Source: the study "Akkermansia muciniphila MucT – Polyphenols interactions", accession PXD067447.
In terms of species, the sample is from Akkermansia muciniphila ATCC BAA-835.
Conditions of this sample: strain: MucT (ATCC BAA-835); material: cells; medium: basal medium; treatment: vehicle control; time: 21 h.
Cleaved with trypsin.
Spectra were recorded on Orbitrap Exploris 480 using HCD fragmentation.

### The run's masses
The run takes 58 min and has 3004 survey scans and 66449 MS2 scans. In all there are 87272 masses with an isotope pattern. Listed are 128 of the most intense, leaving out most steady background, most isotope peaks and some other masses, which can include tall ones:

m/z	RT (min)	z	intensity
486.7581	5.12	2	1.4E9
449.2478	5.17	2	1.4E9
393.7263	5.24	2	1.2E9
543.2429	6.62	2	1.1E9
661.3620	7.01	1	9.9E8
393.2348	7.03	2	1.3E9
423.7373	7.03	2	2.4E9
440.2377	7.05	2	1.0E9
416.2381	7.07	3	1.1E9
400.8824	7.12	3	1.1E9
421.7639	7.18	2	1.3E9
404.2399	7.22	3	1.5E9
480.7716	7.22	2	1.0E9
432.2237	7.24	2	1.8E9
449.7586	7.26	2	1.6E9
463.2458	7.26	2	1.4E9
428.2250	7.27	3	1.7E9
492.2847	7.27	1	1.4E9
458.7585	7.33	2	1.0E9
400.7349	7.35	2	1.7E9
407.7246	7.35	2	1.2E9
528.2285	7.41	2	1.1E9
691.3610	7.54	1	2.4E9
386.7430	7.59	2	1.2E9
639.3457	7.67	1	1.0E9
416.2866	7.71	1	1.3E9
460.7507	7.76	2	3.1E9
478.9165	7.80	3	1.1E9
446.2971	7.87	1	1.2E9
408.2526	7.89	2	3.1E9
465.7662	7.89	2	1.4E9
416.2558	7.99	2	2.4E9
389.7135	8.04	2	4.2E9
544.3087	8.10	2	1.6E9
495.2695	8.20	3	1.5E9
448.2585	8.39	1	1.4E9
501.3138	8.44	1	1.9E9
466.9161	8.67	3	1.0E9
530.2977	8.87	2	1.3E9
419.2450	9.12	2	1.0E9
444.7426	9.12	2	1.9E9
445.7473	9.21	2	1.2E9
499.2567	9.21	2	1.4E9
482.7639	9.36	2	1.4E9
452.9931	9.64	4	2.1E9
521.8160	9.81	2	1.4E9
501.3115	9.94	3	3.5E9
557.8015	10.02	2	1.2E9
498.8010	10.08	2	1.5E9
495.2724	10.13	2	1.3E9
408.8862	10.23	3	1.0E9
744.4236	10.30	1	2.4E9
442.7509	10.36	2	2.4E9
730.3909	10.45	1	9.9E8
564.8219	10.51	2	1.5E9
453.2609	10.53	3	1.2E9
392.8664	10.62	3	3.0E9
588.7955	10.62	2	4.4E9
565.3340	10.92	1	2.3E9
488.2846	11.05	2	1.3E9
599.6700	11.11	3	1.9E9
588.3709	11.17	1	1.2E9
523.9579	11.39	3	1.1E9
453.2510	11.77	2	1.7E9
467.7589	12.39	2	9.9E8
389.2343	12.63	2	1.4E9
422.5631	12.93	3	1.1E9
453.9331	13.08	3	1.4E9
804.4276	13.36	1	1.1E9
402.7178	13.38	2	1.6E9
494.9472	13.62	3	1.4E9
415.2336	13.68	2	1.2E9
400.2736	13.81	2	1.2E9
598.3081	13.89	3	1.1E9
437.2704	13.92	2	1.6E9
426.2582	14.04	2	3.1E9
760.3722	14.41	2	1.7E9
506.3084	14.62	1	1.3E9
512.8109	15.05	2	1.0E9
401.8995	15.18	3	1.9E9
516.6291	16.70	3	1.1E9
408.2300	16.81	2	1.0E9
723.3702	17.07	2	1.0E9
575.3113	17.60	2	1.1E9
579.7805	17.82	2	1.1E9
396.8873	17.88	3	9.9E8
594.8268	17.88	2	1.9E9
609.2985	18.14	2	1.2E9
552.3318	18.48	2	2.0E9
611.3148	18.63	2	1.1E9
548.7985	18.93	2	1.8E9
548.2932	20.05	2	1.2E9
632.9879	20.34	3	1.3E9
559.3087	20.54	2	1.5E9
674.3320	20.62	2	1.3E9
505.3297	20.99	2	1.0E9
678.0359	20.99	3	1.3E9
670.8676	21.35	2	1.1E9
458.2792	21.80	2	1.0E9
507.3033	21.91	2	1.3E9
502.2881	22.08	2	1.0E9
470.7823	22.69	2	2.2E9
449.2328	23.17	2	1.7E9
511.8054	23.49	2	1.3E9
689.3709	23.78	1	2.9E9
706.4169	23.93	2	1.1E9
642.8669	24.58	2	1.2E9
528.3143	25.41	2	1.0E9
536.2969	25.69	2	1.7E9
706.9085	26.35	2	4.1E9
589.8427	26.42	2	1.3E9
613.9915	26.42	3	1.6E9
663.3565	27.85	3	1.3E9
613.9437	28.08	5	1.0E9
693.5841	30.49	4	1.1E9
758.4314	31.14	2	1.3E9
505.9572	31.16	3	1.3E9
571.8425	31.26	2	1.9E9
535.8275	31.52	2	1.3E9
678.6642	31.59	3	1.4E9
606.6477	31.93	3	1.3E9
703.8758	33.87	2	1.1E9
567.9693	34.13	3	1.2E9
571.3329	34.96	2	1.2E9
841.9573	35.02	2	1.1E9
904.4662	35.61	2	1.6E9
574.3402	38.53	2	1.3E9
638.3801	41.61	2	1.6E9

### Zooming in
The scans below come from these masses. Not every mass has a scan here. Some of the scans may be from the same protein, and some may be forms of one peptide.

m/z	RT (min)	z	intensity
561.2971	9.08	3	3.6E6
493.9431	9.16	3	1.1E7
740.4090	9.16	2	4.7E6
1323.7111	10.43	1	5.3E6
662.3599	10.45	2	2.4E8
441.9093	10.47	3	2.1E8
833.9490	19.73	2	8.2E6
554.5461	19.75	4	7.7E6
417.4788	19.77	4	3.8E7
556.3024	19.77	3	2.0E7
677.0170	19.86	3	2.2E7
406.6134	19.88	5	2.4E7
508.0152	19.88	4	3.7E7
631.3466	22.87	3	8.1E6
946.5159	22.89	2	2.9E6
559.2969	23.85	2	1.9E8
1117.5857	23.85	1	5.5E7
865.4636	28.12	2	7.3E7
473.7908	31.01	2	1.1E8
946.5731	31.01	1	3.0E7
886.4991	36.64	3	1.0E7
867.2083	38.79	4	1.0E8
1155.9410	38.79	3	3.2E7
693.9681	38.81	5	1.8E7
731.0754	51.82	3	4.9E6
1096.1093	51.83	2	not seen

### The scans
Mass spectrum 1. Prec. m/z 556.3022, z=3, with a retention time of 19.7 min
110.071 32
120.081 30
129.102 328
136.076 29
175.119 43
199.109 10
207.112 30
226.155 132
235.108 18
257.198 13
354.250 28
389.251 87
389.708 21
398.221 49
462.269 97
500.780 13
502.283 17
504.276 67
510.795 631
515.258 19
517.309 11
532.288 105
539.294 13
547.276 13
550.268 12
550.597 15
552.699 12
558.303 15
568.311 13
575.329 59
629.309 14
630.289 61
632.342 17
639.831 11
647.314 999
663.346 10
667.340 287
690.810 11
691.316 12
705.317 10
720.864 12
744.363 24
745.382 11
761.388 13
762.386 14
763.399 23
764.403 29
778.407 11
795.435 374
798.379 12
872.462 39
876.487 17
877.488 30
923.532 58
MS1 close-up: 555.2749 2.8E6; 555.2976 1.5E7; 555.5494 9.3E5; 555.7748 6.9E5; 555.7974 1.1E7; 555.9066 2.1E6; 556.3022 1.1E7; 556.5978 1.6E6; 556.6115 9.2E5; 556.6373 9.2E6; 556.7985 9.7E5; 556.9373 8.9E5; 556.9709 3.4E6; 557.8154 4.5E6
Top hit: RLFDDPKKYDLTR
Reliability: 99%
Lower-ranked matches: none close
Source protein: DNA-directed RNA polymerase subunit beta (rpoB, B2UQY2)
Peak annotations: 175.119 -> y1; 389.251 -> y3; 504.276 -> y4; 667.340 -> y5; 795.435 -> y6; 398.221 -> y6++; 923.532 -> y7; 462.269 -> y7++; 510.795 -> y8++; 568.311 -> y9++; 532.288 -> b4; 647.314 -> b5; 744.363 -> b6; 872.462 -> b7; 500.780 -> b8++; 639.831 -> b10++; 778.407 -> y6-NH3; 389.708 -> y6-NH3++; 502.283 -> y8-NH3++; 515.258 -> b4-NH3; 629.309 -> b5-H2O; 630.289 -> b5-NH3; 226.155 -> int PK; 257.198 -> int KK; 354.250 -> int PKK; 517.309 -> int PKKY; 632.342 -> int PKKYD; 120.081 -> immonium F; 136.076 -> immonium Y

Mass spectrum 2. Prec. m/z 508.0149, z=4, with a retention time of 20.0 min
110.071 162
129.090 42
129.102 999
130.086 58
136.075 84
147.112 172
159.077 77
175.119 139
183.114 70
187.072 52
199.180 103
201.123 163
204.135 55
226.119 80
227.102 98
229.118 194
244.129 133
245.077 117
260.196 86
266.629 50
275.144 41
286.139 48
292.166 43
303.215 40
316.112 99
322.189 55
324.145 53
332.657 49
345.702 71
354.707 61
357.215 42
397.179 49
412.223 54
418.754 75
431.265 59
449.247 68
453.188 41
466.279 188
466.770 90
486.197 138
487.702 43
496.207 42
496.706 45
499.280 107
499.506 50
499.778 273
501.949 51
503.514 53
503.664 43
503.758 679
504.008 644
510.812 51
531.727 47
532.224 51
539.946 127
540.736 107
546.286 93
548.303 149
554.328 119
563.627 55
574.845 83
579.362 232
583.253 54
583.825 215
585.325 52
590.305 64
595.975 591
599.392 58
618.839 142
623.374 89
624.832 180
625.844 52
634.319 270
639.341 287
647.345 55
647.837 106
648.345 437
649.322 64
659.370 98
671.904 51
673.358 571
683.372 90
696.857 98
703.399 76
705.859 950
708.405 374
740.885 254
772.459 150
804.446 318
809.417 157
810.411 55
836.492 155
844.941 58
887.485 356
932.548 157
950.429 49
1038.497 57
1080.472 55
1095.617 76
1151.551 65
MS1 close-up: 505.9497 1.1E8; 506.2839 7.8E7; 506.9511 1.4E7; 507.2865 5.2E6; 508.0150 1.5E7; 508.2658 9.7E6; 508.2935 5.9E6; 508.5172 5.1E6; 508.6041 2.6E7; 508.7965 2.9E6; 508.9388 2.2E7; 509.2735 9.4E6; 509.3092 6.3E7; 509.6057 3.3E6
Top hit: KDPAHDEESALKEIYKR
Reliability: 99%
Lower-ranked matches: none close
Source protein: DNA-directed RNA polymerase subunit beta (rpoB, B2UQY2)
Peak annotations: 175.119 -> y1; 303.215 -> y2; 466.279 -> y3; 579.362 -> y4; 708.405 -> y5; 354.707 -> y5++; 836.492 -> y6; 418.754 -> y6++; 510.812 -> y8++; 554.328 -> y9++; 683.372 -> y11++; 740.885 -> y12++; 809.417 -> y13++; 539.946 -> y13+++; 844.941 -> y14++; 563.627 -> y14+++; 595.975 -> y15+++; 634.319 -> y16+++; 244.129 -> b2; 412.223 -> b4; 275.144 -> b5++; 332.657 -> b6++; 397.179 -> b7++; 1080.472 -> b10; 540.736 -> b10++; 449.247 -> y3-NH3; 345.702 -> y5-H2O++; 932.548 -> y7-NH3; 226.119 -> b2-H2O; 227.102 -> b2-NH3; 266.629 -> b5-NH3++; 324.145 -> b6-NH3++; 453.188 -> b8-NH3++; 496.207 -> b9-H2O++; 496.706 -> b9-NH3++; 531.727 -> b10-H2O++; 532.224 -> b10-NH3++; 503.514 -> prec-H2O++++; 503.758 -> prec-NH3++++; 110.071 -> immonium H; 136.075 -> immonium Y; 504.008 -> prec-NH3++++ 13C
Further peaks fit a co-eluting peptide: KDLLDINGK, 2+, precursor 508.29. Ions: 147.112 -> y1; 204.135 -> y2; 357.215 -> b3; 431.265 -> y4; 546.286 -> y5; 585.325 -> b5; 659.370 -> y6; 772.459 -> y7; 887.485 -> y8

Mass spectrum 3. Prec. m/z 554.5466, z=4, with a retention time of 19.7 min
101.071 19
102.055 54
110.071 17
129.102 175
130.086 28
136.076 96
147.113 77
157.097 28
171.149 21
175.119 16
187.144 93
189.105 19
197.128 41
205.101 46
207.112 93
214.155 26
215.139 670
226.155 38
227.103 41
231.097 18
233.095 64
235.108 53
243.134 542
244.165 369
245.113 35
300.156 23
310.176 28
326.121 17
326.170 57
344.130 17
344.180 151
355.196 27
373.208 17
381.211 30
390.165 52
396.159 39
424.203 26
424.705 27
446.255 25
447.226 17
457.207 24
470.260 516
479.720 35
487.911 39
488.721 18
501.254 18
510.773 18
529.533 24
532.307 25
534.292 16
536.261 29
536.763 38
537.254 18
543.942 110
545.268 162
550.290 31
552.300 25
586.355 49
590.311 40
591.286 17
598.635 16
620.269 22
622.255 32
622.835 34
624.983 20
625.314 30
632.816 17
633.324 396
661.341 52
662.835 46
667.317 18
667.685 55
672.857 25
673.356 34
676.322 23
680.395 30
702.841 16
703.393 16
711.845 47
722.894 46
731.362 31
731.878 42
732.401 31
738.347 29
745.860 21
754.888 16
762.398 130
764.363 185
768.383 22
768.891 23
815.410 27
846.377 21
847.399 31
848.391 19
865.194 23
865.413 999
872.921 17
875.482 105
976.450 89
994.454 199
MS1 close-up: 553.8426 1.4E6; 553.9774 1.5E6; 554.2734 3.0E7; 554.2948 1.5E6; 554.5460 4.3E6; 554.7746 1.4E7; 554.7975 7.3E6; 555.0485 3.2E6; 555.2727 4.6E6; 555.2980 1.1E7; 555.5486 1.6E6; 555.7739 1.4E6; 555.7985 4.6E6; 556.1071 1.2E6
Top hit: TLKKDPAHDEESALKEIYK
Reliability: 99%
Lower-ranked matches: none close
Source protein: DNA-directed RNA polymerase subunit beta (rpoB, B2UQY2)
Peak annotations: 147.113 -> y1; 310.176 -> y2; 552.300 -> y4; 680.395 -> y5; 662.835 -> y11++; 731.362 -> y12++; 487.911 -> y12+++; 815.410 -> y14++; 543.942 -> y14+++; 872.921 -> y15++; 624.983 -> y16+++; 667.685 -> y17+++; 215.139 -> b2; 586.355 -> b5; 446.255 -> b8++; 632.816 -> b11++; 676.322 -> b12++; 711.845 -> b13++; 768.383 -> b14++; 129.102 -> y1-H2O; 130.086 -> y1-NH3; 534.292 -> y4-H2O; 197.128 -> b2-H2O; 667.317 -> b12-H2O++; 702.841 -> b13-H2O++; 187.144 -> a2; 550.290 -> prec-NH3++++; 102.055 -> immonium E; 110.071 -> immonium H; 136.076 -> immonium Y; 625.314 -> y16+++ 13C; 768.891 -> b14++ 13C
Further peaks fit a co-eluting peptide: LETMYPEPK, 2+, precursor 554.27. Ions: 243.134 -> b2; 244.165 -> y2; 344.180 -> b3; 373.208 -> y3; 470.260 -> y4; 633.324 -> y5; 764.363 -> y6; 865.413 -> y7; 994.454 -> y8

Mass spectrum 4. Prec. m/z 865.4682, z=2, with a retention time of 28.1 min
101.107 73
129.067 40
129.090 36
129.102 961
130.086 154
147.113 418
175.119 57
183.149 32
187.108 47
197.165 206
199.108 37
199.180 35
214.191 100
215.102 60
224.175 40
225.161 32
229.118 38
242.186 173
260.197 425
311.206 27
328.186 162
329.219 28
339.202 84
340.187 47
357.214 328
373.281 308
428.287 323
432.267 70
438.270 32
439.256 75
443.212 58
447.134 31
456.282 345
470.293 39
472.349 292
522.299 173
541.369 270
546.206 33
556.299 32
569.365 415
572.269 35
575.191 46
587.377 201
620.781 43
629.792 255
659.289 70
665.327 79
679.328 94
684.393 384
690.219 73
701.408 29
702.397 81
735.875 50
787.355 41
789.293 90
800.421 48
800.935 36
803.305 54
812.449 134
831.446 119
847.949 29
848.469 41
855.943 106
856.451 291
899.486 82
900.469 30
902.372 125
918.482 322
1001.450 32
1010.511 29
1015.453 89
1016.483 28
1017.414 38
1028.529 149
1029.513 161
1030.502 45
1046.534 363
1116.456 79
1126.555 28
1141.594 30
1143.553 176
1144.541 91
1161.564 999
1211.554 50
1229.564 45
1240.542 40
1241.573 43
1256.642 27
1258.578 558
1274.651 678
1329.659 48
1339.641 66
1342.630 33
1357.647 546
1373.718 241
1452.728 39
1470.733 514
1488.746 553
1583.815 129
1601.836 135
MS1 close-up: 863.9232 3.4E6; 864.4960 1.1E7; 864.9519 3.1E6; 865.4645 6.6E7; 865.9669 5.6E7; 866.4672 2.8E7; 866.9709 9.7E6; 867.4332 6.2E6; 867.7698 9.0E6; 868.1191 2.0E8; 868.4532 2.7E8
Top hit: KIDVIDQSEDDVLIK
Reliability: 99%
Lower-ranked matches: none close
Source protein: DNA-directed RNA polymerase subunit beta (rpoB, B2UQY2)
Peak annotations: 147.113 -> y1; 260.197 -> y2; 373.281 -> y3; 472.349 -> y4; 587.377 -> y5; 702.397 -> y6; 831.446 -> y7; 918.482 -> y8; 1046.534 -> y9; 1161.564 -> y10; 1274.651 -> y11; 1373.718 -> y12; 1488.746 -> y13; 1601.836 -> y14; 242.186 -> b2; 357.214 -> b3; 456.282 -> b4; 569.365 -> b5; 684.393 -> b6; 812.449 -> b7; 899.486 -> b8; 1028.529 -> b9; 1143.553 -> b10; 1258.578 -> b11; 629.792 -> b11++; 1357.647 -> b12; 679.328 -> b12++; 1470.733 -> b13; 735.875 -> b13++; 1583.815 -> b14; 129.102 -> y1-H2O; 130.086 -> y1-NH3; 900.469 -> y8-H2O; 1029.513 -> y9-NH3; 1144.541 -> y10-NH3; 1256.642 -> y11-H2O; 224.175 -> b2-H2O; 225.161 -> b2-NH3; 339.202 -> b3-H2O; 340.187 -> b3-NH3; 438.270 -> b4-H2O; 439.256 -> b4-NH3; 1010.511 -> b9-H2O; 1339.641 -> b12-H2O; 1452.728 -> b13-H2O; 101.107 -> a1; 214.191 -> a2; 329.219 -> a3; 428.287 -> a4; 541.369 -> a5; 1329.659 -> a12; 187.108 -> int DV-CO; 215.102 -> int DV; 229.118 -> int ID; 328.186 -> int IDV; 443.212 -> int DVID; 447.134 -> int SEDD

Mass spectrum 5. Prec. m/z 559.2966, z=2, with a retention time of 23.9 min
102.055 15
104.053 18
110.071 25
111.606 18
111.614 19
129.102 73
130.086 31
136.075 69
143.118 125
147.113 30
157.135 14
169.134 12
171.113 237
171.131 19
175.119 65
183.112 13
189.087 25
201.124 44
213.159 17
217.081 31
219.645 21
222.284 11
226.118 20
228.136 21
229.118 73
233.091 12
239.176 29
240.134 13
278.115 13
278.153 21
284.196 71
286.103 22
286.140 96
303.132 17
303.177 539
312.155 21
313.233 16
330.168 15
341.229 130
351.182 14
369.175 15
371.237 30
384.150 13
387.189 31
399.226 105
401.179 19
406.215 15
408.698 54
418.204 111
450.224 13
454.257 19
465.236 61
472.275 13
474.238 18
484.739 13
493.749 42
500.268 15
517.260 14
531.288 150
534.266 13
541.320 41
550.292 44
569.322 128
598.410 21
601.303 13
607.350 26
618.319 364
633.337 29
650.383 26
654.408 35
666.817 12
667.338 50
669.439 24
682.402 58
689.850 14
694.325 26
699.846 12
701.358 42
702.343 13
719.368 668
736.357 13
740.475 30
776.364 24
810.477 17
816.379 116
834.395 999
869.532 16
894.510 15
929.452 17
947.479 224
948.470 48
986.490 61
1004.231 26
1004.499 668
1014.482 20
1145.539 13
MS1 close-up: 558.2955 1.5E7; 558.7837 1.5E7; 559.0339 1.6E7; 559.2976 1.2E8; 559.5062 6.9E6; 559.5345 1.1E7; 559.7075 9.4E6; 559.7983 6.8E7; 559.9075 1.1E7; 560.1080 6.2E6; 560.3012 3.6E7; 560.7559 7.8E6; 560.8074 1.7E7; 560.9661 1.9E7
Top hit: LGLDTSLDQR
Reliability: 99%
Lower-ranked matches: none close
Source protein: DNA-directed RNA polymerase subunit beta (rpoB, B2UQY2)
Peak annotations: 175.119 -> y1; 303.177 -> y2; 418.204 -> y3; 531.288 -> y4; 618.319 -> y5; 719.368 -> y6; 834.395 -> y7; 947.479 -> y8; 474.238 -> y8++; 1004.499 -> y9; 171.113 -> b2; 284.196 -> b3; 399.226 -> b4; 500.268 -> b5; 401.179 -> y3-NH3; 701.358 -> y6-H2O; 702.343 -> y6-NH3; 351.182 -> y6-H2O++; 816.379 -> y7-H2O; 408.698 -> y7-H2O++; 465.236 -> y8-H2O++; 986.490 -> y9-H2O; 493.749 -> y9-H2O++; 143.118 -> a2; 472.275 -> a5; 550.292 -> prec-H2O++; 183.112 -> int SL-H2O; 189.087 -> int TS; 201.124 -> int SL; 217.081 -> int DT; 229.118 -> int LD; 286.140 -> int GLD; 312.155 -> int LDT-H2O; 330.168 -> int LDT; 387.189 -> int GLDT

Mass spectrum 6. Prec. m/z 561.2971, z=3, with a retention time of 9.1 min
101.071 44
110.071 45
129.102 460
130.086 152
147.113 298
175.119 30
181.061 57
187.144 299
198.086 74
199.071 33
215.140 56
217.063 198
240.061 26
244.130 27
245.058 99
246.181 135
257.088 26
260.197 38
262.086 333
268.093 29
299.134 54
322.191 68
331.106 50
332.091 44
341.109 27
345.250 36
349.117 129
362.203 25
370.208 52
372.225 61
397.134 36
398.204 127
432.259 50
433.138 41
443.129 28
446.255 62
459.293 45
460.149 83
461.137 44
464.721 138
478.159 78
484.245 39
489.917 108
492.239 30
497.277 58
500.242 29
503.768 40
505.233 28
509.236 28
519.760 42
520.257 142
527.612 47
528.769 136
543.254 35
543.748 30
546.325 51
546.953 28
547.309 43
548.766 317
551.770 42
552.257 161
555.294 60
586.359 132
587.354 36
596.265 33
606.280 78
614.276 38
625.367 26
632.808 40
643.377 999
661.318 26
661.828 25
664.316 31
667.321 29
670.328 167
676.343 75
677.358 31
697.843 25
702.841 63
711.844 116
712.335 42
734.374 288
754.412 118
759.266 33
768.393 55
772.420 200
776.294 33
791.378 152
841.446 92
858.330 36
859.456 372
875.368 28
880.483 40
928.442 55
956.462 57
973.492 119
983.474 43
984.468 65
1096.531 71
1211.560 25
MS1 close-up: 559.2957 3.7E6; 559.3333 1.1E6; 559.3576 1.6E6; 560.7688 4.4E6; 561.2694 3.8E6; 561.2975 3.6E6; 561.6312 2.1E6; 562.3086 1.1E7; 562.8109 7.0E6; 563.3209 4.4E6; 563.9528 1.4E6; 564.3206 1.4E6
Relative to scan 3, the neutral mass is about 533.29 Da lighter. Shared peaks include that scan's b2, b5, b8++, b11++, b13++, b14++ and y1. Shifted by that mass, divided by the ion's charge: scan 3's y12++ to 464.721 (y8++ here), y14++ to 548.766 (y10++ here), y15++ to 606.280 (y11++ here), y17+++ to 489.917 (y13+++ here).
Top hit: TLKKDPAHDEESALK
Reliability: 99%
Lower-ranked matches: none close
Source protein: DNA-directed RNA polymerase subunit beta (rpoB, B2UQY2)
Peak annotations: 147.113 -> y1; 260.197 -> y2; 547.309 -> y5; 676.343 -> y6; 791.378 -> y7; 928.442 -> y8; 464.721 -> y8++; 500.242 -> y9++; 1096.531 -> y10; 548.766 -> y10++; 1211.560 -> y11; 606.280 -> y11++; 670.328 -> y12++; 734.374 -> y13++; 489.917 -> y13+++; 527.612 -> y14+++; 215.140 -> b2; 586.359 -> b5; 446.255 -> b8++; 503.768 -> b9++; 632.808 -> b11++; 711.844 -> b13++; 768.393 -> b14++; 129.102 -> y1-H2O; 130.086 -> y1-NH3; 661.318 -> y12-H2O++; 667.321 -> b12-H2O++; 702.841 -> b13-H2O++; 187.144 -> a2; 555.294 -> prec-H2O+++; 841.446 -> prec++; 372.225 -> int KKD; 110.071 -> immonium H

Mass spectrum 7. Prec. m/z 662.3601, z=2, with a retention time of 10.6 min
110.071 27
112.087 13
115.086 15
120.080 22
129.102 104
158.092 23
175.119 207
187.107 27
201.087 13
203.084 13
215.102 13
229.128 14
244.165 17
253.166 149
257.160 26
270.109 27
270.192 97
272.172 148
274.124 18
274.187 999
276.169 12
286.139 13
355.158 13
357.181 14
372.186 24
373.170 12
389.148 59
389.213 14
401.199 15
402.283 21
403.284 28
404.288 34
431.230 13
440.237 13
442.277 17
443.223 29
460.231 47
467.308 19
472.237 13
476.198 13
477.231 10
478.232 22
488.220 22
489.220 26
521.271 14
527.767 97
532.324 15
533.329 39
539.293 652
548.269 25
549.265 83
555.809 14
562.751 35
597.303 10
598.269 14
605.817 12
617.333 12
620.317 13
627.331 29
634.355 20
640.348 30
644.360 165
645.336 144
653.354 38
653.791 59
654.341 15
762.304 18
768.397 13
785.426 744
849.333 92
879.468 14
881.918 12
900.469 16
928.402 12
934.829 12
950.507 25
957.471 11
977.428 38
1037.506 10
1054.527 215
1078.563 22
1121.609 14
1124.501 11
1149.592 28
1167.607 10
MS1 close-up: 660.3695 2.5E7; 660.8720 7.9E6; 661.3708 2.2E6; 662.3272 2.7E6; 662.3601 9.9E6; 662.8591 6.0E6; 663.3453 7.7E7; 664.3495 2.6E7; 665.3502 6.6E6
Top hit: LRPGDPATAAQAR
Reliability: 99%
Lower-ranked matches: none close
Source protein: DNA-directed RNA polymerase subunit beta (rpoB, B2UQY2)
Peak annotations: 175.119 -> y1; 617.333 -> y6; 785.426 -> y8; 957.471 -> y10; 1054.527 -> y11; 527.767 -> y11++; 605.817 -> y12++; 270.192 -> b2; 539.293 -> b5; 879.468 -> b9; 440.237 -> b9++; 950.507 -> b10; 1078.563 -> b11; 1149.592 -> b12; 158.092 -> y1-NH3; 229.128 -> y2-NH3; 768.397 -> y8-NH3; 1037.506 -> y11-NH3; 597.303 -> y12-NH3++; 253.166 -> b2-NH3; 431.230 -> b9-H2O++; 1121.609 -> a12; 653.354 -> prec-H2O++; 270.109 -> int PGD; 372.186 -> int TAAQ; 112.087 -> immonium R-NH3

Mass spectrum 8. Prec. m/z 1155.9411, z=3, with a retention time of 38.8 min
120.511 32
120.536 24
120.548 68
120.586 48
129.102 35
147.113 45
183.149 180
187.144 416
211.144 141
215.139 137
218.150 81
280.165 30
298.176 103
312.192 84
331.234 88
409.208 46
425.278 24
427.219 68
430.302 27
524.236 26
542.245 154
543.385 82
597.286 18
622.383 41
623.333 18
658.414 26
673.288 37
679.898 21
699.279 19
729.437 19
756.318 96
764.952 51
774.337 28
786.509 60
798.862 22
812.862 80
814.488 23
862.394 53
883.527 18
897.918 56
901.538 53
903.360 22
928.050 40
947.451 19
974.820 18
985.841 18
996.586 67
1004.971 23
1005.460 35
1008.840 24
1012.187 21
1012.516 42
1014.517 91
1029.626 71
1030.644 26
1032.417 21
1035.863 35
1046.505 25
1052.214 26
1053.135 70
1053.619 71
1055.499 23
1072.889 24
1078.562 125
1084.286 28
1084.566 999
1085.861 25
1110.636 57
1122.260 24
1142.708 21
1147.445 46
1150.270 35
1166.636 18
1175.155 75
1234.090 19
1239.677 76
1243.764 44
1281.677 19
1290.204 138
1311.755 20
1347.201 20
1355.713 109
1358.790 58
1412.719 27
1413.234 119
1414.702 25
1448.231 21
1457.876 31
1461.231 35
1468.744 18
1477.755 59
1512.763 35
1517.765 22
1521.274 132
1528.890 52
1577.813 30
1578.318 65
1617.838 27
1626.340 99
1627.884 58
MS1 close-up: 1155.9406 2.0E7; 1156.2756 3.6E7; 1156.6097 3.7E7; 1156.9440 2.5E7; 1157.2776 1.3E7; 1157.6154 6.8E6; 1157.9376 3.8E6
Top hit: TLPLSEDMTEEDLHNLVAVDTIKDKDLVLAK
Reliability: 99%
Lower-ranked matches: none close
Source protein: DNA-directed RNA polymerase subunit beta (rpoB, B2UQY2)
Peak annotations: 147.113 -> y1; 218.150 -> y2; 331.234 -> y3; 430.302 -> y4; 543.385 -> y5; 658.414 -> y6; 786.509 -> y7; 901.538 -> y8; 1029.626 -> y9; 1142.708 -> y10; 1243.764 -> y11; 622.383 -> y11++; 1358.790 -> y12; 679.898 -> y12++; 729.437 -> y13++; 1528.890 -> y14; 764.952 -> y14++; 814.488 -> y15++; 928.050 -> y17++; 996.586 -> y18++; 1110.636 -> y20++; 1175.155 -> y21++; 1239.677 -> y22++; 1290.204 -> y23++; 1355.713 -> y24++; 1413.234 -> y25++; 1477.755 -> y26++; 1521.274 -> y27++; 1577.813 -> y28++; 1052.214 -> y28+++; 1626.340 -> y29++; 1084.566 -> y29+++; 1122.260 -> y30+++; 215.139 -> b2; 312.192 -> b3; 425.278 -> b4; 1004.971 -> b18++; 129.102 -> y1-H2O; 883.527 -> y8-H2O; 1166.636 -> y21-NH3++; 1281.677 -> y23-NH3++; 1347.201 -> y24-NH3++; 1468.744 -> y26-H2O++; 1512.763 -> y27-NH3++; 1617.838 -> y29-NH3++; 623.333 -> b6-H2O; 187.144 -> a2; 1150.270 -> prec-NH3+++; 183.149 -> int LP-CO; 211.144 -> int LP; 280.165 -> int PLS-H2O; 298.176 -> int PLS; 427.219 -> int PLSE; 542.245 -> int PLSED; 673.288 -> int PLSEDM; 1578.318 -> y28++ 13C

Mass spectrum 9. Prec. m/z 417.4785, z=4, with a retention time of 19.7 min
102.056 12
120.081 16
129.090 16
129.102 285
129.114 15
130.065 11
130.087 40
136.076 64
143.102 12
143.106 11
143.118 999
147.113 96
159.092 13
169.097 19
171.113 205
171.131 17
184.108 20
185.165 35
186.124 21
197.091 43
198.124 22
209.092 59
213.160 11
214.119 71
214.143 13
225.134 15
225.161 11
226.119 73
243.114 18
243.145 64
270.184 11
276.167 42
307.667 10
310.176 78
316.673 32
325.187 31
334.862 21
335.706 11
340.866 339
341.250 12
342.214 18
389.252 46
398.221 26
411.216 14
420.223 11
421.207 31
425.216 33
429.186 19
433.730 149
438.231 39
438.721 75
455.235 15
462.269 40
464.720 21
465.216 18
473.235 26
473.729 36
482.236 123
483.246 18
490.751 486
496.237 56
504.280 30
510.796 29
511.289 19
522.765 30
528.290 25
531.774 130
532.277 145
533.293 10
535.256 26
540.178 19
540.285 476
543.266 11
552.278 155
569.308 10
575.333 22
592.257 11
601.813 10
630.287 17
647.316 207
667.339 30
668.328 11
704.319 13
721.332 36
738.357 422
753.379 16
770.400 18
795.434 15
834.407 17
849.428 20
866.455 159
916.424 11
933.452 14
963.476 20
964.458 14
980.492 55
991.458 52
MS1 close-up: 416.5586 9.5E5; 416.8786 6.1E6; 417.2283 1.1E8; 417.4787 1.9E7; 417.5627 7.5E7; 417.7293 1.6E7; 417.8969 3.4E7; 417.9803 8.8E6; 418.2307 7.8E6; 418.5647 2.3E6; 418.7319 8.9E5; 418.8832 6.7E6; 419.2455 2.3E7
The same neutral mass as scan 1, in a different charge state and at about the same time. Recurring here: that scan's b5, y3, y4, y5, y6, y6++, y7++ and y8++.
Top hit: RLFDDPKKYDLTR
Reliability: 99%
Lower-ranked matches: none close
Source protein: DNA-directed RNA polymerase subunit beta (rpoB, B2UQY2)
Peak annotations: 276.167 -> y2; 389.252 -> y3; 504.280 -> y4; 667.339 -> y5; 795.434 -> y6; 398.221 -> y6++; 462.269 -> y7++; 510.796 -> y8++; 340.866 -> y8+++; 647.316 -> b5; 186.124 -> y3-H2O++; 630.287 -> b5-NH3; 129.114 -> a1; 120.081 -> immonium F; 136.076 -> immonium Y
Further peaks fit a co-eluting peptide: GLVNKWNQYK, 3+, precursor 417.23. Ions: 147.113 -> y1; 171.113 -> b2; 310.176 -> y2; 438.231 -> y3; 552.278 -> y4; 738.357 -> y5; 866.455 -> y6; 980.492 -> y7

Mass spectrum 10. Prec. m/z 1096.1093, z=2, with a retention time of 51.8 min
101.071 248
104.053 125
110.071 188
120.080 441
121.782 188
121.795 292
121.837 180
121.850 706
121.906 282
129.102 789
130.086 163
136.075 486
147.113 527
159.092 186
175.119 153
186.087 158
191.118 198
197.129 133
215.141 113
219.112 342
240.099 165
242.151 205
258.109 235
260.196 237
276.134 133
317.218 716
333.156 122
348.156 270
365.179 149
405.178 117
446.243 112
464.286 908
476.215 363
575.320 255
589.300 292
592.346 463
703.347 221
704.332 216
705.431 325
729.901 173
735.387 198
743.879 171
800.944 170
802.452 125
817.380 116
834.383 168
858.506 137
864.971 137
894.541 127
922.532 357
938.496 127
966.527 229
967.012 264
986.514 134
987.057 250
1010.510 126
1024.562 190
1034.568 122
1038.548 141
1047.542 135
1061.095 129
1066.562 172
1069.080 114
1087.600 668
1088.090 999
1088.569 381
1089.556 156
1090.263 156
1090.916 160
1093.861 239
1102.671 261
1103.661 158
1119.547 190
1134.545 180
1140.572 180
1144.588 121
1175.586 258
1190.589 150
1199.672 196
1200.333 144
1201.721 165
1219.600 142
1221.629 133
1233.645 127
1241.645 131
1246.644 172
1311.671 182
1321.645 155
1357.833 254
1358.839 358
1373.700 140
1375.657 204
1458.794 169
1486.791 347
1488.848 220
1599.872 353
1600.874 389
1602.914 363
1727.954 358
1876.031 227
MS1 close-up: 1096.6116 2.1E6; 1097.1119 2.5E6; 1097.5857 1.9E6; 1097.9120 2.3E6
Top hit: AFEQLNMGVVRQLLQFGIK
Reliability: 99%
Lower-ranked matches: none close
Source protein: DNA-directed RNA polymerase subunit beta (rpoB, B2UQY2)
Peak annotations: 147.113 -> y1; 260.196 -> y2; 317.218 -> y3; 464.286 -> y4; 592.346 -> y5; 705.431 -> y6; 1102.671 -> y9; 1357.833 -> y12; 1602.914 -> y14; 858.506 -> y15++; 922.532 -> y16++; 987.057 -> y17++; 219.112 -> b2; 348.156 -> b3; 476.215 -> b4; 589.300 -> b5; 703.347 -> b6; 834.383 -> b7; 1089.556 -> b10; 1373.700 -> b12; 1486.791 -> b13; 1599.872 -> b14; 966.527 -> b17++; 129.102 -> y1-H2O; 130.086 -> y1-NH3; 575.320 -> y5-NH3; 735.387 -> b13-NH3++; 191.118 -> a2; 1458.794 -> a13; 1087.600 -> prec-NH3++; 240.099 -> int EQ-H2O; 242.151 -> int QL; 258.109 -> int EQ; 276.134 -> int QF; 333.156 -> int QFG; 405.178 -> int FEQ; 446.243 -> int LQFG; 101.071 -> immonium Q; 104.053 -> immonium M; 120.080 -> immonium F; 1358.839 -> y12 13C; 1600.874 -> b14 13C

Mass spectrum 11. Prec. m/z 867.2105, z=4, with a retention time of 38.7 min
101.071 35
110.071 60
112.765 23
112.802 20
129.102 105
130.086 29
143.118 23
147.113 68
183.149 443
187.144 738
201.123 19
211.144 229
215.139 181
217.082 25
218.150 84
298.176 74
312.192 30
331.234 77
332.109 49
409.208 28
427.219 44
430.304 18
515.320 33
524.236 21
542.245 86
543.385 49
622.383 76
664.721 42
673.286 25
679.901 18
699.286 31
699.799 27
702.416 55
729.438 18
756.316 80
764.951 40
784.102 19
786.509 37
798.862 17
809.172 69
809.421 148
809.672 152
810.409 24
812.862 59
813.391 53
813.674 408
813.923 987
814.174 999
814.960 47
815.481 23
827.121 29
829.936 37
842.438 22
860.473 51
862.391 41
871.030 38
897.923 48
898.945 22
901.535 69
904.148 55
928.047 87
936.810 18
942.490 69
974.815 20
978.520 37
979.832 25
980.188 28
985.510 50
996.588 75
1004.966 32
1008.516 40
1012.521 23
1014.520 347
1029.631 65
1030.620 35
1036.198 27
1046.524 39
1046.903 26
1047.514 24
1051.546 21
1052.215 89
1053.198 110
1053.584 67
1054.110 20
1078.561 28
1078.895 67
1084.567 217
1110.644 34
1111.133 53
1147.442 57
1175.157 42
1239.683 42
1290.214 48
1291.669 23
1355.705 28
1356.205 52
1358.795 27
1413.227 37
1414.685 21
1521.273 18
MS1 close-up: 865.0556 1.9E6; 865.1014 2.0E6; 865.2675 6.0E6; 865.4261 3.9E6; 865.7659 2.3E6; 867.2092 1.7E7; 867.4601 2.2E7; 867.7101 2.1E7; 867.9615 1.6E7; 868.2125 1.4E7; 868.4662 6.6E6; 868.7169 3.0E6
Same neutral mass as scan 8, in a different charge state and at about the same time. Shared peaks include scan 8's y21++, y22++, y23++, y24++, y25++, y27++, y28+++ and y29+++.
Top hit: TLPLSEDMTEEDLHNLVAVDTIKDKDLVLAK
Reliability: 99%
Lower-ranked matches: none close
Source protein: DNA-directed RNA polymerase subunit beta (rpoB, B2UQY2)
Peak annotations: 147.113 -> y1; 218.150 -> y2; 331.234 -> y3; 430.304 -> y4; 543.385 -> y5; 786.509 -> y7; 901.535 -> y8; 1029.631 -> y9; 515.320 -> y9++; 622.383 -> y11++; 1358.795 -> y12; 679.901 -> y12++; 729.438 -> y13++; 764.951 -> y14++; 871.030 -> y16++; 928.047 -> y17++; 996.588 -> y18++; 664.721 -> y18+++; 702.416 -> y19+++; 1110.644 -> y20++; 1175.157 -> y21++; 1239.683 -> y22++; 1290.214 -> y23++; 860.473 -> y23+++; 1355.705 -> y24++; 904.148 -> y24+++; 1413.227 -> y25++; 942.490 -> y25+++; 985.510 -> y26+++; 1521.273 -> y27++; 1014.520 -> y27+++; 1052.215 -> y28+++; 1084.567 -> y29+++; 813.674 -> y29++++; 215.139 -> b2; 312.192 -> b3; 1004.966 -> b18++; 936.810 -> b25+++; 129.102 -> y1-H2O; 130.086 -> y1-NH3; 201.123 -> y2-NH3; 187.144 -> a2; 298.176 -> int PLS; 332.109 -> int SED; 427.219 -> int PLSE; 542.245 -> int PLSED; 673.286 -> int PLSEDM; 110.071 -> immonium H; 813.923 -> y29++++ 13C; 814.174 -> y29++++ 13C2; 1356.205 -> y24++ 13C

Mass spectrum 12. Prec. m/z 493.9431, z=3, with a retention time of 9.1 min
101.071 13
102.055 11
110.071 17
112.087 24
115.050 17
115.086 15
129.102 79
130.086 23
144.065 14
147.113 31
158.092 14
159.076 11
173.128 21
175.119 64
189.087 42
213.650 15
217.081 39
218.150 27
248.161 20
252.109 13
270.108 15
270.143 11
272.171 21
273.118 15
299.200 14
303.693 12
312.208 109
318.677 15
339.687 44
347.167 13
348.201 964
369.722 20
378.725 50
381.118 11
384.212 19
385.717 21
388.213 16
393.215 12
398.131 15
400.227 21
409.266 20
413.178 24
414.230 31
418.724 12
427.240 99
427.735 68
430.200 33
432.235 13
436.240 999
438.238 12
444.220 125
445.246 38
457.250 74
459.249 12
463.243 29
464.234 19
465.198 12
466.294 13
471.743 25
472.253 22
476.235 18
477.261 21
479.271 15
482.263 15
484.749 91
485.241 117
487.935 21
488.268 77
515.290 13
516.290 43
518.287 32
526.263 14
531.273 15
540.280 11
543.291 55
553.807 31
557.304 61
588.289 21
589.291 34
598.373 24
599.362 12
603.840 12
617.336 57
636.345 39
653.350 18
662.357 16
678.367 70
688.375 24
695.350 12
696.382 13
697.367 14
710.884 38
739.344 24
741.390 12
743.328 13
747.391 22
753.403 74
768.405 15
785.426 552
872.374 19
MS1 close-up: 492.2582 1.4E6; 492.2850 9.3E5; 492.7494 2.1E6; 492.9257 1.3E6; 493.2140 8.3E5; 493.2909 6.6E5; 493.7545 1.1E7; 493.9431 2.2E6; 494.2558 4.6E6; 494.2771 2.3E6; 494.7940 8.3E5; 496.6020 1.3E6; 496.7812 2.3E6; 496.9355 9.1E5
Relative to scan 7, the neutral mass is about 156.10 Da heavier. Shared peaks include that scan's y1, y6 and y8. Shifted by that mass, divided by the ion's charge: scan 7's b9++ to 518.287 (b10++ here).
Top hit: RLRPGDPATAAQAR
Reliability: 99%
Lower-ranked matches: none close
Source protein: DNA-directed RNA polymerase subunit beta (rpoB, B2UQY2)
Peak annotations: 175.119 -> y1; 445.246 -> y4; 516.290 -> y5; 617.336 -> y6; 688.375 -> y7; 785.426 -> y8; 393.215 -> y8++; 662.357 -> y13++; 213.650 -> b3++; 348.201 -> b6++; 518.287 -> b10++; 553.807 -> b11++; 653.350 -> b13++; 158.092 -> y1-NH3; 427.240 -> y4-H2O; 768.405 -> y8-NH3; 384.212 -> y8-H2O++; 409.266 -> b3-NH3; 678.367 -> b6-NH3; 339.687 -> b6-NH3++; 388.213 -> b7-NH3++; 487.935 -> prec-H2O+++; 488.268 -> prec-NH3+++; 270.108 -> int PGD; 270.143 -> int PAT; 540.280 -> int PATAAQ; 101.071 -> immonium Q; 112.087 -> immonium R-NH3
Further peaks fit a co-eluting peptide: DTGRLPGRD, 2+, precursor 493.76. Ions: 217.081 -> b2; 347.167 -> y3; 444.220 -> y4; 543.291 -> b5; 557.304 -> y5; 697.367 -> b7

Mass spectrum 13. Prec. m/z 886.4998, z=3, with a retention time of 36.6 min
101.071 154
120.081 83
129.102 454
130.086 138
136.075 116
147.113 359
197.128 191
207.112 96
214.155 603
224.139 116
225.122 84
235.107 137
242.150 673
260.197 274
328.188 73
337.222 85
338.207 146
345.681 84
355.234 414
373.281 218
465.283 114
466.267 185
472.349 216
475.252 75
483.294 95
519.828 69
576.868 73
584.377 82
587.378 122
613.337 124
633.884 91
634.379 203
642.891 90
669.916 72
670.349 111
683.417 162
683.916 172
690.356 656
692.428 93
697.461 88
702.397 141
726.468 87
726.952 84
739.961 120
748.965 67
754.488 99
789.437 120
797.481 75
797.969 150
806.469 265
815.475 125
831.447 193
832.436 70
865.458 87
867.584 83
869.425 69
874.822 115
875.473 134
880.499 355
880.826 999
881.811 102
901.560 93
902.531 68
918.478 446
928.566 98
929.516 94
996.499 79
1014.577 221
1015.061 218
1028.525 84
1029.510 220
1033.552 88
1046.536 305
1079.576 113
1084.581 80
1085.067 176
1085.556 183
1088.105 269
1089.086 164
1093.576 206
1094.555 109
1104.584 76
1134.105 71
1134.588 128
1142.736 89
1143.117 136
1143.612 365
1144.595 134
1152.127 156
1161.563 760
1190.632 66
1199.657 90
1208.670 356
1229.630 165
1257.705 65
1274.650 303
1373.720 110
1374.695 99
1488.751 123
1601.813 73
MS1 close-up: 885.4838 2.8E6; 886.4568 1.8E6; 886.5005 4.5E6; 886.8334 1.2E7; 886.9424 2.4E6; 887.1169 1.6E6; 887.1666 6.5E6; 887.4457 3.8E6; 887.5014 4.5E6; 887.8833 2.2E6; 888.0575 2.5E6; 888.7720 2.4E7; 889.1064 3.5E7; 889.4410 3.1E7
Compared with scan 4, the neutral mass is about 927.56 Da heavier. Recurring here: scan 4's y7, y8, y9, y10, y11, y12, y13 and y14. Shifted by that mass, divided by the ion's charge: that scan's b11++ to 1093.576 (b19++ here), b12++ to 1143.117 (b20++ here), b13++ to 1199.657 (b21++ here).
Top hit: QLLQFGIKKIDVIDQSEDDVLIK
Reliability: 99%
Lower-ranked matches: none close
Source protein: DNA-directed RNA polymerase subunit beta (rpoB, B2UQY2)
Peak annotations: 147.113 -> y1; 260.197 -> y2; 373.281 -> y3; 472.349 -> y4; 587.378 -> y5; 702.397 -> y6; 831.447 -> y7; 918.478 -> y8; 1046.536 -> y9; 1161.563 -> y10; 1274.650 -> y11; 1373.720 -> y12; 1488.751 -> y13; 1601.813 -> y14; 865.458 -> y15++; 929.516 -> y16++; 1014.577 -> y18++; 1088.105 -> y19++; 1152.127 -> y20++; 1208.670 -> y21++; 242.150 -> b2; 355.234 -> b3; 483.294 -> b4; 928.566 -> b8; 642.891 -> b11++; 692.428 -> b12++; 748.965 -> b13++; 806.469 -> b14++; 1093.576 -> b19++; 1143.117 -> b20++; 1199.657 -> b21++; 129.102 -> y1-H2O; 130.086 -> y1-NH3; 1028.525 -> y9-H2O; 1029.510 -> y9-NH3; 1079.576 -> y19-NH3++; 1143.612 -> y20-NH3++; 224.139 -> b2-H2O; 225.122 -> b2-NH3; 337.222 -> b3-H2O; 338.207 -> b3-NH3; 465.283 -> b4-H2O; 466.267 -> b4-NH3; 613.337 -> b5-NH3; 670.349 -> b6-NH3; 519.828 -> b9-H2O++; 576.868 -> b10-NH3++; 633.884 -> b11-H2O++; 634.379 -> b11-NH3++; 683.417 -> b12-H2O++; 683.916 -> b12-NH3++; 739.961 -> b13-H2O++; 797.481 -> b14-H2O++; 797.969 -> b14-NH3++; 1084.581 -> b19-H2O++; 1085.067 -> b19-NH3++; 1134.105 -> b20-H2O++; 1134.588 -> b20-NH3++; 1190.632 -> b21-H2O++; 101.071 -> a1; 214.155 -> a2; 880.499 -> prec-H2O+++; 880.826 -> prec-NH3+++; 328.188 -> int IDV; 120.081 -> immonium F

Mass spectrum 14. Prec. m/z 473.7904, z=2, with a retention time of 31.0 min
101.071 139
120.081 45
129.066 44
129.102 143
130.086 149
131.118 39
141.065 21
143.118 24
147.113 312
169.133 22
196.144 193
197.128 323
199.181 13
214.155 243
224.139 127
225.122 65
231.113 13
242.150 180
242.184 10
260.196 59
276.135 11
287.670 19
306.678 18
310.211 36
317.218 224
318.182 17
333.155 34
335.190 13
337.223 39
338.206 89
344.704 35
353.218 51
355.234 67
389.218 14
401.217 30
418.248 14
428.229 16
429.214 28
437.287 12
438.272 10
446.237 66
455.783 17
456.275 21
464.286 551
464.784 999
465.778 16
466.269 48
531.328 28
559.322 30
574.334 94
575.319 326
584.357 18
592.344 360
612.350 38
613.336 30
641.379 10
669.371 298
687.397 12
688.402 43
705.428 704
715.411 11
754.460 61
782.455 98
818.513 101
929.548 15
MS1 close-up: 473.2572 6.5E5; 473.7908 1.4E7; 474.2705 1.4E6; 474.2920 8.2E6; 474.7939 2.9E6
Relative to scan 10, this peptide measures about 1244.64 Da lighter. The peaks in common include scan 10's y1, y2, y3, y4, y5 and y6. Moved by the same mass: scan 10's b13 to 242.150 (b2 here), b14 to 355.234 (b3 here).
Top hit: QLLQFGIK
Reliability: 99%
Lower-ranked matches: none close
Source protein: DNA-directed RNA polymerase subunit beta (rpoB, B2UQY2)
Peak annotations: 147.113 -> y1; 260.196 -> y2; 317.218 -> y3; 464.286 -> y4; 592.344 -> y5; 705.428 -> y6; 353.218 -> y6++; 818.513 -> y7; 242.150 -> b2; 355.234 -> b3; 129.102 -> y1-H2O; 130.086 -> y1-NH3; 242.184 -> y2-H2O; 575.319 -> y5-NH3; 688.402 -> y6-NH3; 344.704 -> y6-NH3++; 224.139 -> b2-H2O; 225.122 -> b2-NH3; 337.223 -> b3-H2O; 338.206 -> b3-NH3; 466.269 -> b4-NH3; 612.350 -> b5-H2O; 613.336 -> b5-NH3; 669.371 -> b6-H2O; 782.455 -> b7-H2O; 101.071 -> a1; 214.155 -> a2; 464.784 -> prec-H2O++; 276.135 -> int QF; 318.182 -> int FGI; 333.155 -> int QFG; 389.218 -> int LQF; 446.237 -> int LQFG; 120.081 -> immonium F

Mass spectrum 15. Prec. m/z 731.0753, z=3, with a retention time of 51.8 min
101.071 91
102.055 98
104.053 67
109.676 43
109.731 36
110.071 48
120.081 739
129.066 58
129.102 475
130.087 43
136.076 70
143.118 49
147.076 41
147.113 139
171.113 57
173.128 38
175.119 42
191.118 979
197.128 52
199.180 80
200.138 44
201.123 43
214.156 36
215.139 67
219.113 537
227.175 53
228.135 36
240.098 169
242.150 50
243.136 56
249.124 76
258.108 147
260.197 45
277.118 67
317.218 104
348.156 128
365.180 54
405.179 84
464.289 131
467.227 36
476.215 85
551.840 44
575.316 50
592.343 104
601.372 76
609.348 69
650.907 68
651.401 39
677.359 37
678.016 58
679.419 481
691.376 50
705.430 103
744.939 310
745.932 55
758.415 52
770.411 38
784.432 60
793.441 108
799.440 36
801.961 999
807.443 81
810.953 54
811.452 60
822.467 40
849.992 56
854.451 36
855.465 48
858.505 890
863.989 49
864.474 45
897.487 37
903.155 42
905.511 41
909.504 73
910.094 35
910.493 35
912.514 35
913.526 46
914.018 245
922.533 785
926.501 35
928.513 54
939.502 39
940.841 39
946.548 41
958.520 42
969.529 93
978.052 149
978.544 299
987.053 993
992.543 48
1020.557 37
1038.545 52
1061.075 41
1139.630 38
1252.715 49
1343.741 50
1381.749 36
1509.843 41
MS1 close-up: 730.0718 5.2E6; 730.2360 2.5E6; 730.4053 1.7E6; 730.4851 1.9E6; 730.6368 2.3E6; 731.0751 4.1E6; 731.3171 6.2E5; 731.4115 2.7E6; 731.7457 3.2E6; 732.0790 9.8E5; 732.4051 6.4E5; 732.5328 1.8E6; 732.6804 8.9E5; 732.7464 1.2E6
Same neutral mass as scan 10, at another charge and at about the same time. The peaks in common include that scan's y2, y3, y4, y5, y6, y15++, y16++ and y17++.
Top hit: AFEQLNMGVVRQLLQFGIK
Reliability: 99%
Lower-ranked matches: none close
Source protein: DNA-directed RNA polymerase subunit beta (rpoB, B2UQY2)
Peak annotations: 147.113 -> y1; 260.197 -> y2; 317.218 -> y3; 464.289 -> y4; 592.343 -> y5; 705.430 -> y6; 551.840 -> y9++; 601.372 -> y10++; 650.907 -> y11++; 679.419 -> y12++; 744.939 -> y13++; 801.961 -> y14++; 858.505 -> y15++; 922.533 -> y16++; 987.053 -> y17++; 219.113 -> b2; 348.156 -> b3; 476.215 -> b4; 864.474 -> b15++; 129.102 -> y1-H2O; 130.087 -> y1-NH3; 575.316 -> y5-NH3; 793.441 -> y14-NH3++; 849.992 -> y15-NH3++; 914.018 -> y16-NH3++; 978.052 -> y17-H2O++; 978.544 -> y17-NH3++; 855.465 -> b15-H2O++; 191.118 -> a2; 143.118 -> int GI-CO; 171.113 -> int GI; 199.180 -> int LL-CO; 200.138 -> int LN-CO; 214.156 -> int QL-CO; 227.175 -> int LL; 228.135 -> int LN; 240.098 -> int EQ-H2O; 242.150 -> int QL; 249.124 -> int FE-CO; 258.108 -> int EQ; 277.118 -> int FE; 405.179 -> int FEQ; 101.071 -> immonium Q; 102.055 -> immonium E; 104.053 -> immonium M; 120.081 -> immonium F

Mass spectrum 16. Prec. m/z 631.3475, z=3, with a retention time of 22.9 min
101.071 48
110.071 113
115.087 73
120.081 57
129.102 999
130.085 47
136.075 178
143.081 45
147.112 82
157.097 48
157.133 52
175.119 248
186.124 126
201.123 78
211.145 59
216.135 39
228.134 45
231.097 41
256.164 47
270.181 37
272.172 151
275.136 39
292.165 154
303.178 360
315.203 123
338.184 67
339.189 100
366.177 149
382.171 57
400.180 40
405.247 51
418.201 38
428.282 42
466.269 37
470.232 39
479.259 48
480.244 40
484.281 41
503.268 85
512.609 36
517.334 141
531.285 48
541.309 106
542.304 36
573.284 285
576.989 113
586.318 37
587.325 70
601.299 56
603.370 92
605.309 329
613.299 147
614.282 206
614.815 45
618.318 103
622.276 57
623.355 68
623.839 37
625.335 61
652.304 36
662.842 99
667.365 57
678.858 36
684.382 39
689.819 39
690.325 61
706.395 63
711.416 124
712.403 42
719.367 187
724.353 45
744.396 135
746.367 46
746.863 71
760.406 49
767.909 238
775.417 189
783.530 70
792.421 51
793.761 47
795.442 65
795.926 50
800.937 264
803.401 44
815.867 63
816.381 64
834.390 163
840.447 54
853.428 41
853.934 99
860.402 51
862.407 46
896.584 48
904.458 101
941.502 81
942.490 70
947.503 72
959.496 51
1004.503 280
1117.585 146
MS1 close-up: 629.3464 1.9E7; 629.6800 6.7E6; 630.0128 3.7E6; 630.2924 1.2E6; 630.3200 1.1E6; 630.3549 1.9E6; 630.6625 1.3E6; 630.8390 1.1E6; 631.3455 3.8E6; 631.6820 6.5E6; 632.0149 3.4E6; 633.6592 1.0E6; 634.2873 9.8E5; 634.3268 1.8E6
Compared with scan 5, this peptide measures about 774.44 Da heavier. The peaks in common include that scan's y1, y2, y3, y4, y5, y6, y7 and y9.
Top hit: YKINQKLGLDTSLDQR
Reliability: 99%
Lower-ranked matches: none close
Source protein: DNA-directed RNA polymerase subunit beta (rpoB, B2UQY2)
Peak annotations: 175.119 -> y1; 303.178 -> y2; 418.201 -> y3; 531.285 -> y4; 618.318 -> y5; 719.367 -> y6; 834.390 -> y7; 1004.503 -> y9; 1117.585 -> y10; 623.355 -> y11++; 744.396 -> y13++; 800.937 -> y14++; 576.989 -> y15+++; 292.165 -> b2; 405.247 -> b3; 587.325 -> b10++; 795.442 -> b14++; 601.299 -> y5-NH3; 816.381 -> y7-H2O; 678.858 -> y12-NH3++; 792.421 -> y14-NH3++; 275.136 -> b2-NH3; 625.335 -> prec-H2O+++; 101.071 -> immonium Q; 136.075 -> immonium Y

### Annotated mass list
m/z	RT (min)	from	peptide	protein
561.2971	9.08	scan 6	TLKKDPAHDEESALK	rpoB
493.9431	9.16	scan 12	RLRPGDPATAAQAR	rpoB
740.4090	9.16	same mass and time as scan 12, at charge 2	RLRPGDPATAAQAR	rpoB
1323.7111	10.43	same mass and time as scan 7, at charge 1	LRPGDPATAAQAR	rpoB
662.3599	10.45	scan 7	LRPGDPATAAQAR	rpoB
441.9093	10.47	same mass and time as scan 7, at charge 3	LRPGDPATAAQAR	rpoB
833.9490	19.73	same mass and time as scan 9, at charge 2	RLFDDPKKYDLTR	rpoB
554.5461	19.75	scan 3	TLKKDPAHDEESALKEIYK	rpoB
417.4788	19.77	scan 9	RLFDDPKKYDLTR	rpoB
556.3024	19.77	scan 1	RLFDDPKKYDLTR	rpoB
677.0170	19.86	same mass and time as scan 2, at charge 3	KDPAHDEESALKEIYKR	rpoB
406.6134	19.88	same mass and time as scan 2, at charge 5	KDPAHDEESALKEIYKR	rpoB
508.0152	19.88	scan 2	KDPAHDEESALKEIYKR	rpoB
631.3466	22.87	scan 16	YKINQKLGLDTSLDQR	rpoB
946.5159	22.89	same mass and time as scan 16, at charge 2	YKINQKLGLDTSLDQR	rpoB
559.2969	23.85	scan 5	LGLDTSLDQR	rpoB
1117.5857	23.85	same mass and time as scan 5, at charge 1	LGLDTSLDQR	rpoB
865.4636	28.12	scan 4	KIDVIDQSEDDVLIK	rpoB
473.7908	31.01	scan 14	QLLQFGIK	rpoB
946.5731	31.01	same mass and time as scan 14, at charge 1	QLLQFGIK	rpoB
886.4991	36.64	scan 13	QLLQFGIKKIDVIDQSEDDVLIK	rpoB
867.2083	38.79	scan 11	TLPLSEDMTEEDLHNLVAVDTIKDKDLVLAK	rpoB
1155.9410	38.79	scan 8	TLPLSEDMTEEDLHNLVAVDTIKDKDLVLAK	rpoB
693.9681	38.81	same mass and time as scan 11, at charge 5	TLPLSEDMTEEDLHNLVAVDTIKDKDLVLAK	rpoB
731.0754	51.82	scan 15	AFEQLNMGVVRQLLQFGIK	rpoB
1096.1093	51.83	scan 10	AFEQLNMGVVRQLLQFGIK	rpoB

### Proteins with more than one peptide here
- Scans 1, 2, 3, 4, 5, 6, 7, 8, 9, 10, 11, 12, 13, 14, 15 and 16: 13 peptides of DNA-directed RNA polymerase subunit beta (rpoB, B2UQY2). These scans cover residues 217-314, 319-331 and 335-350 of its 1312 residues.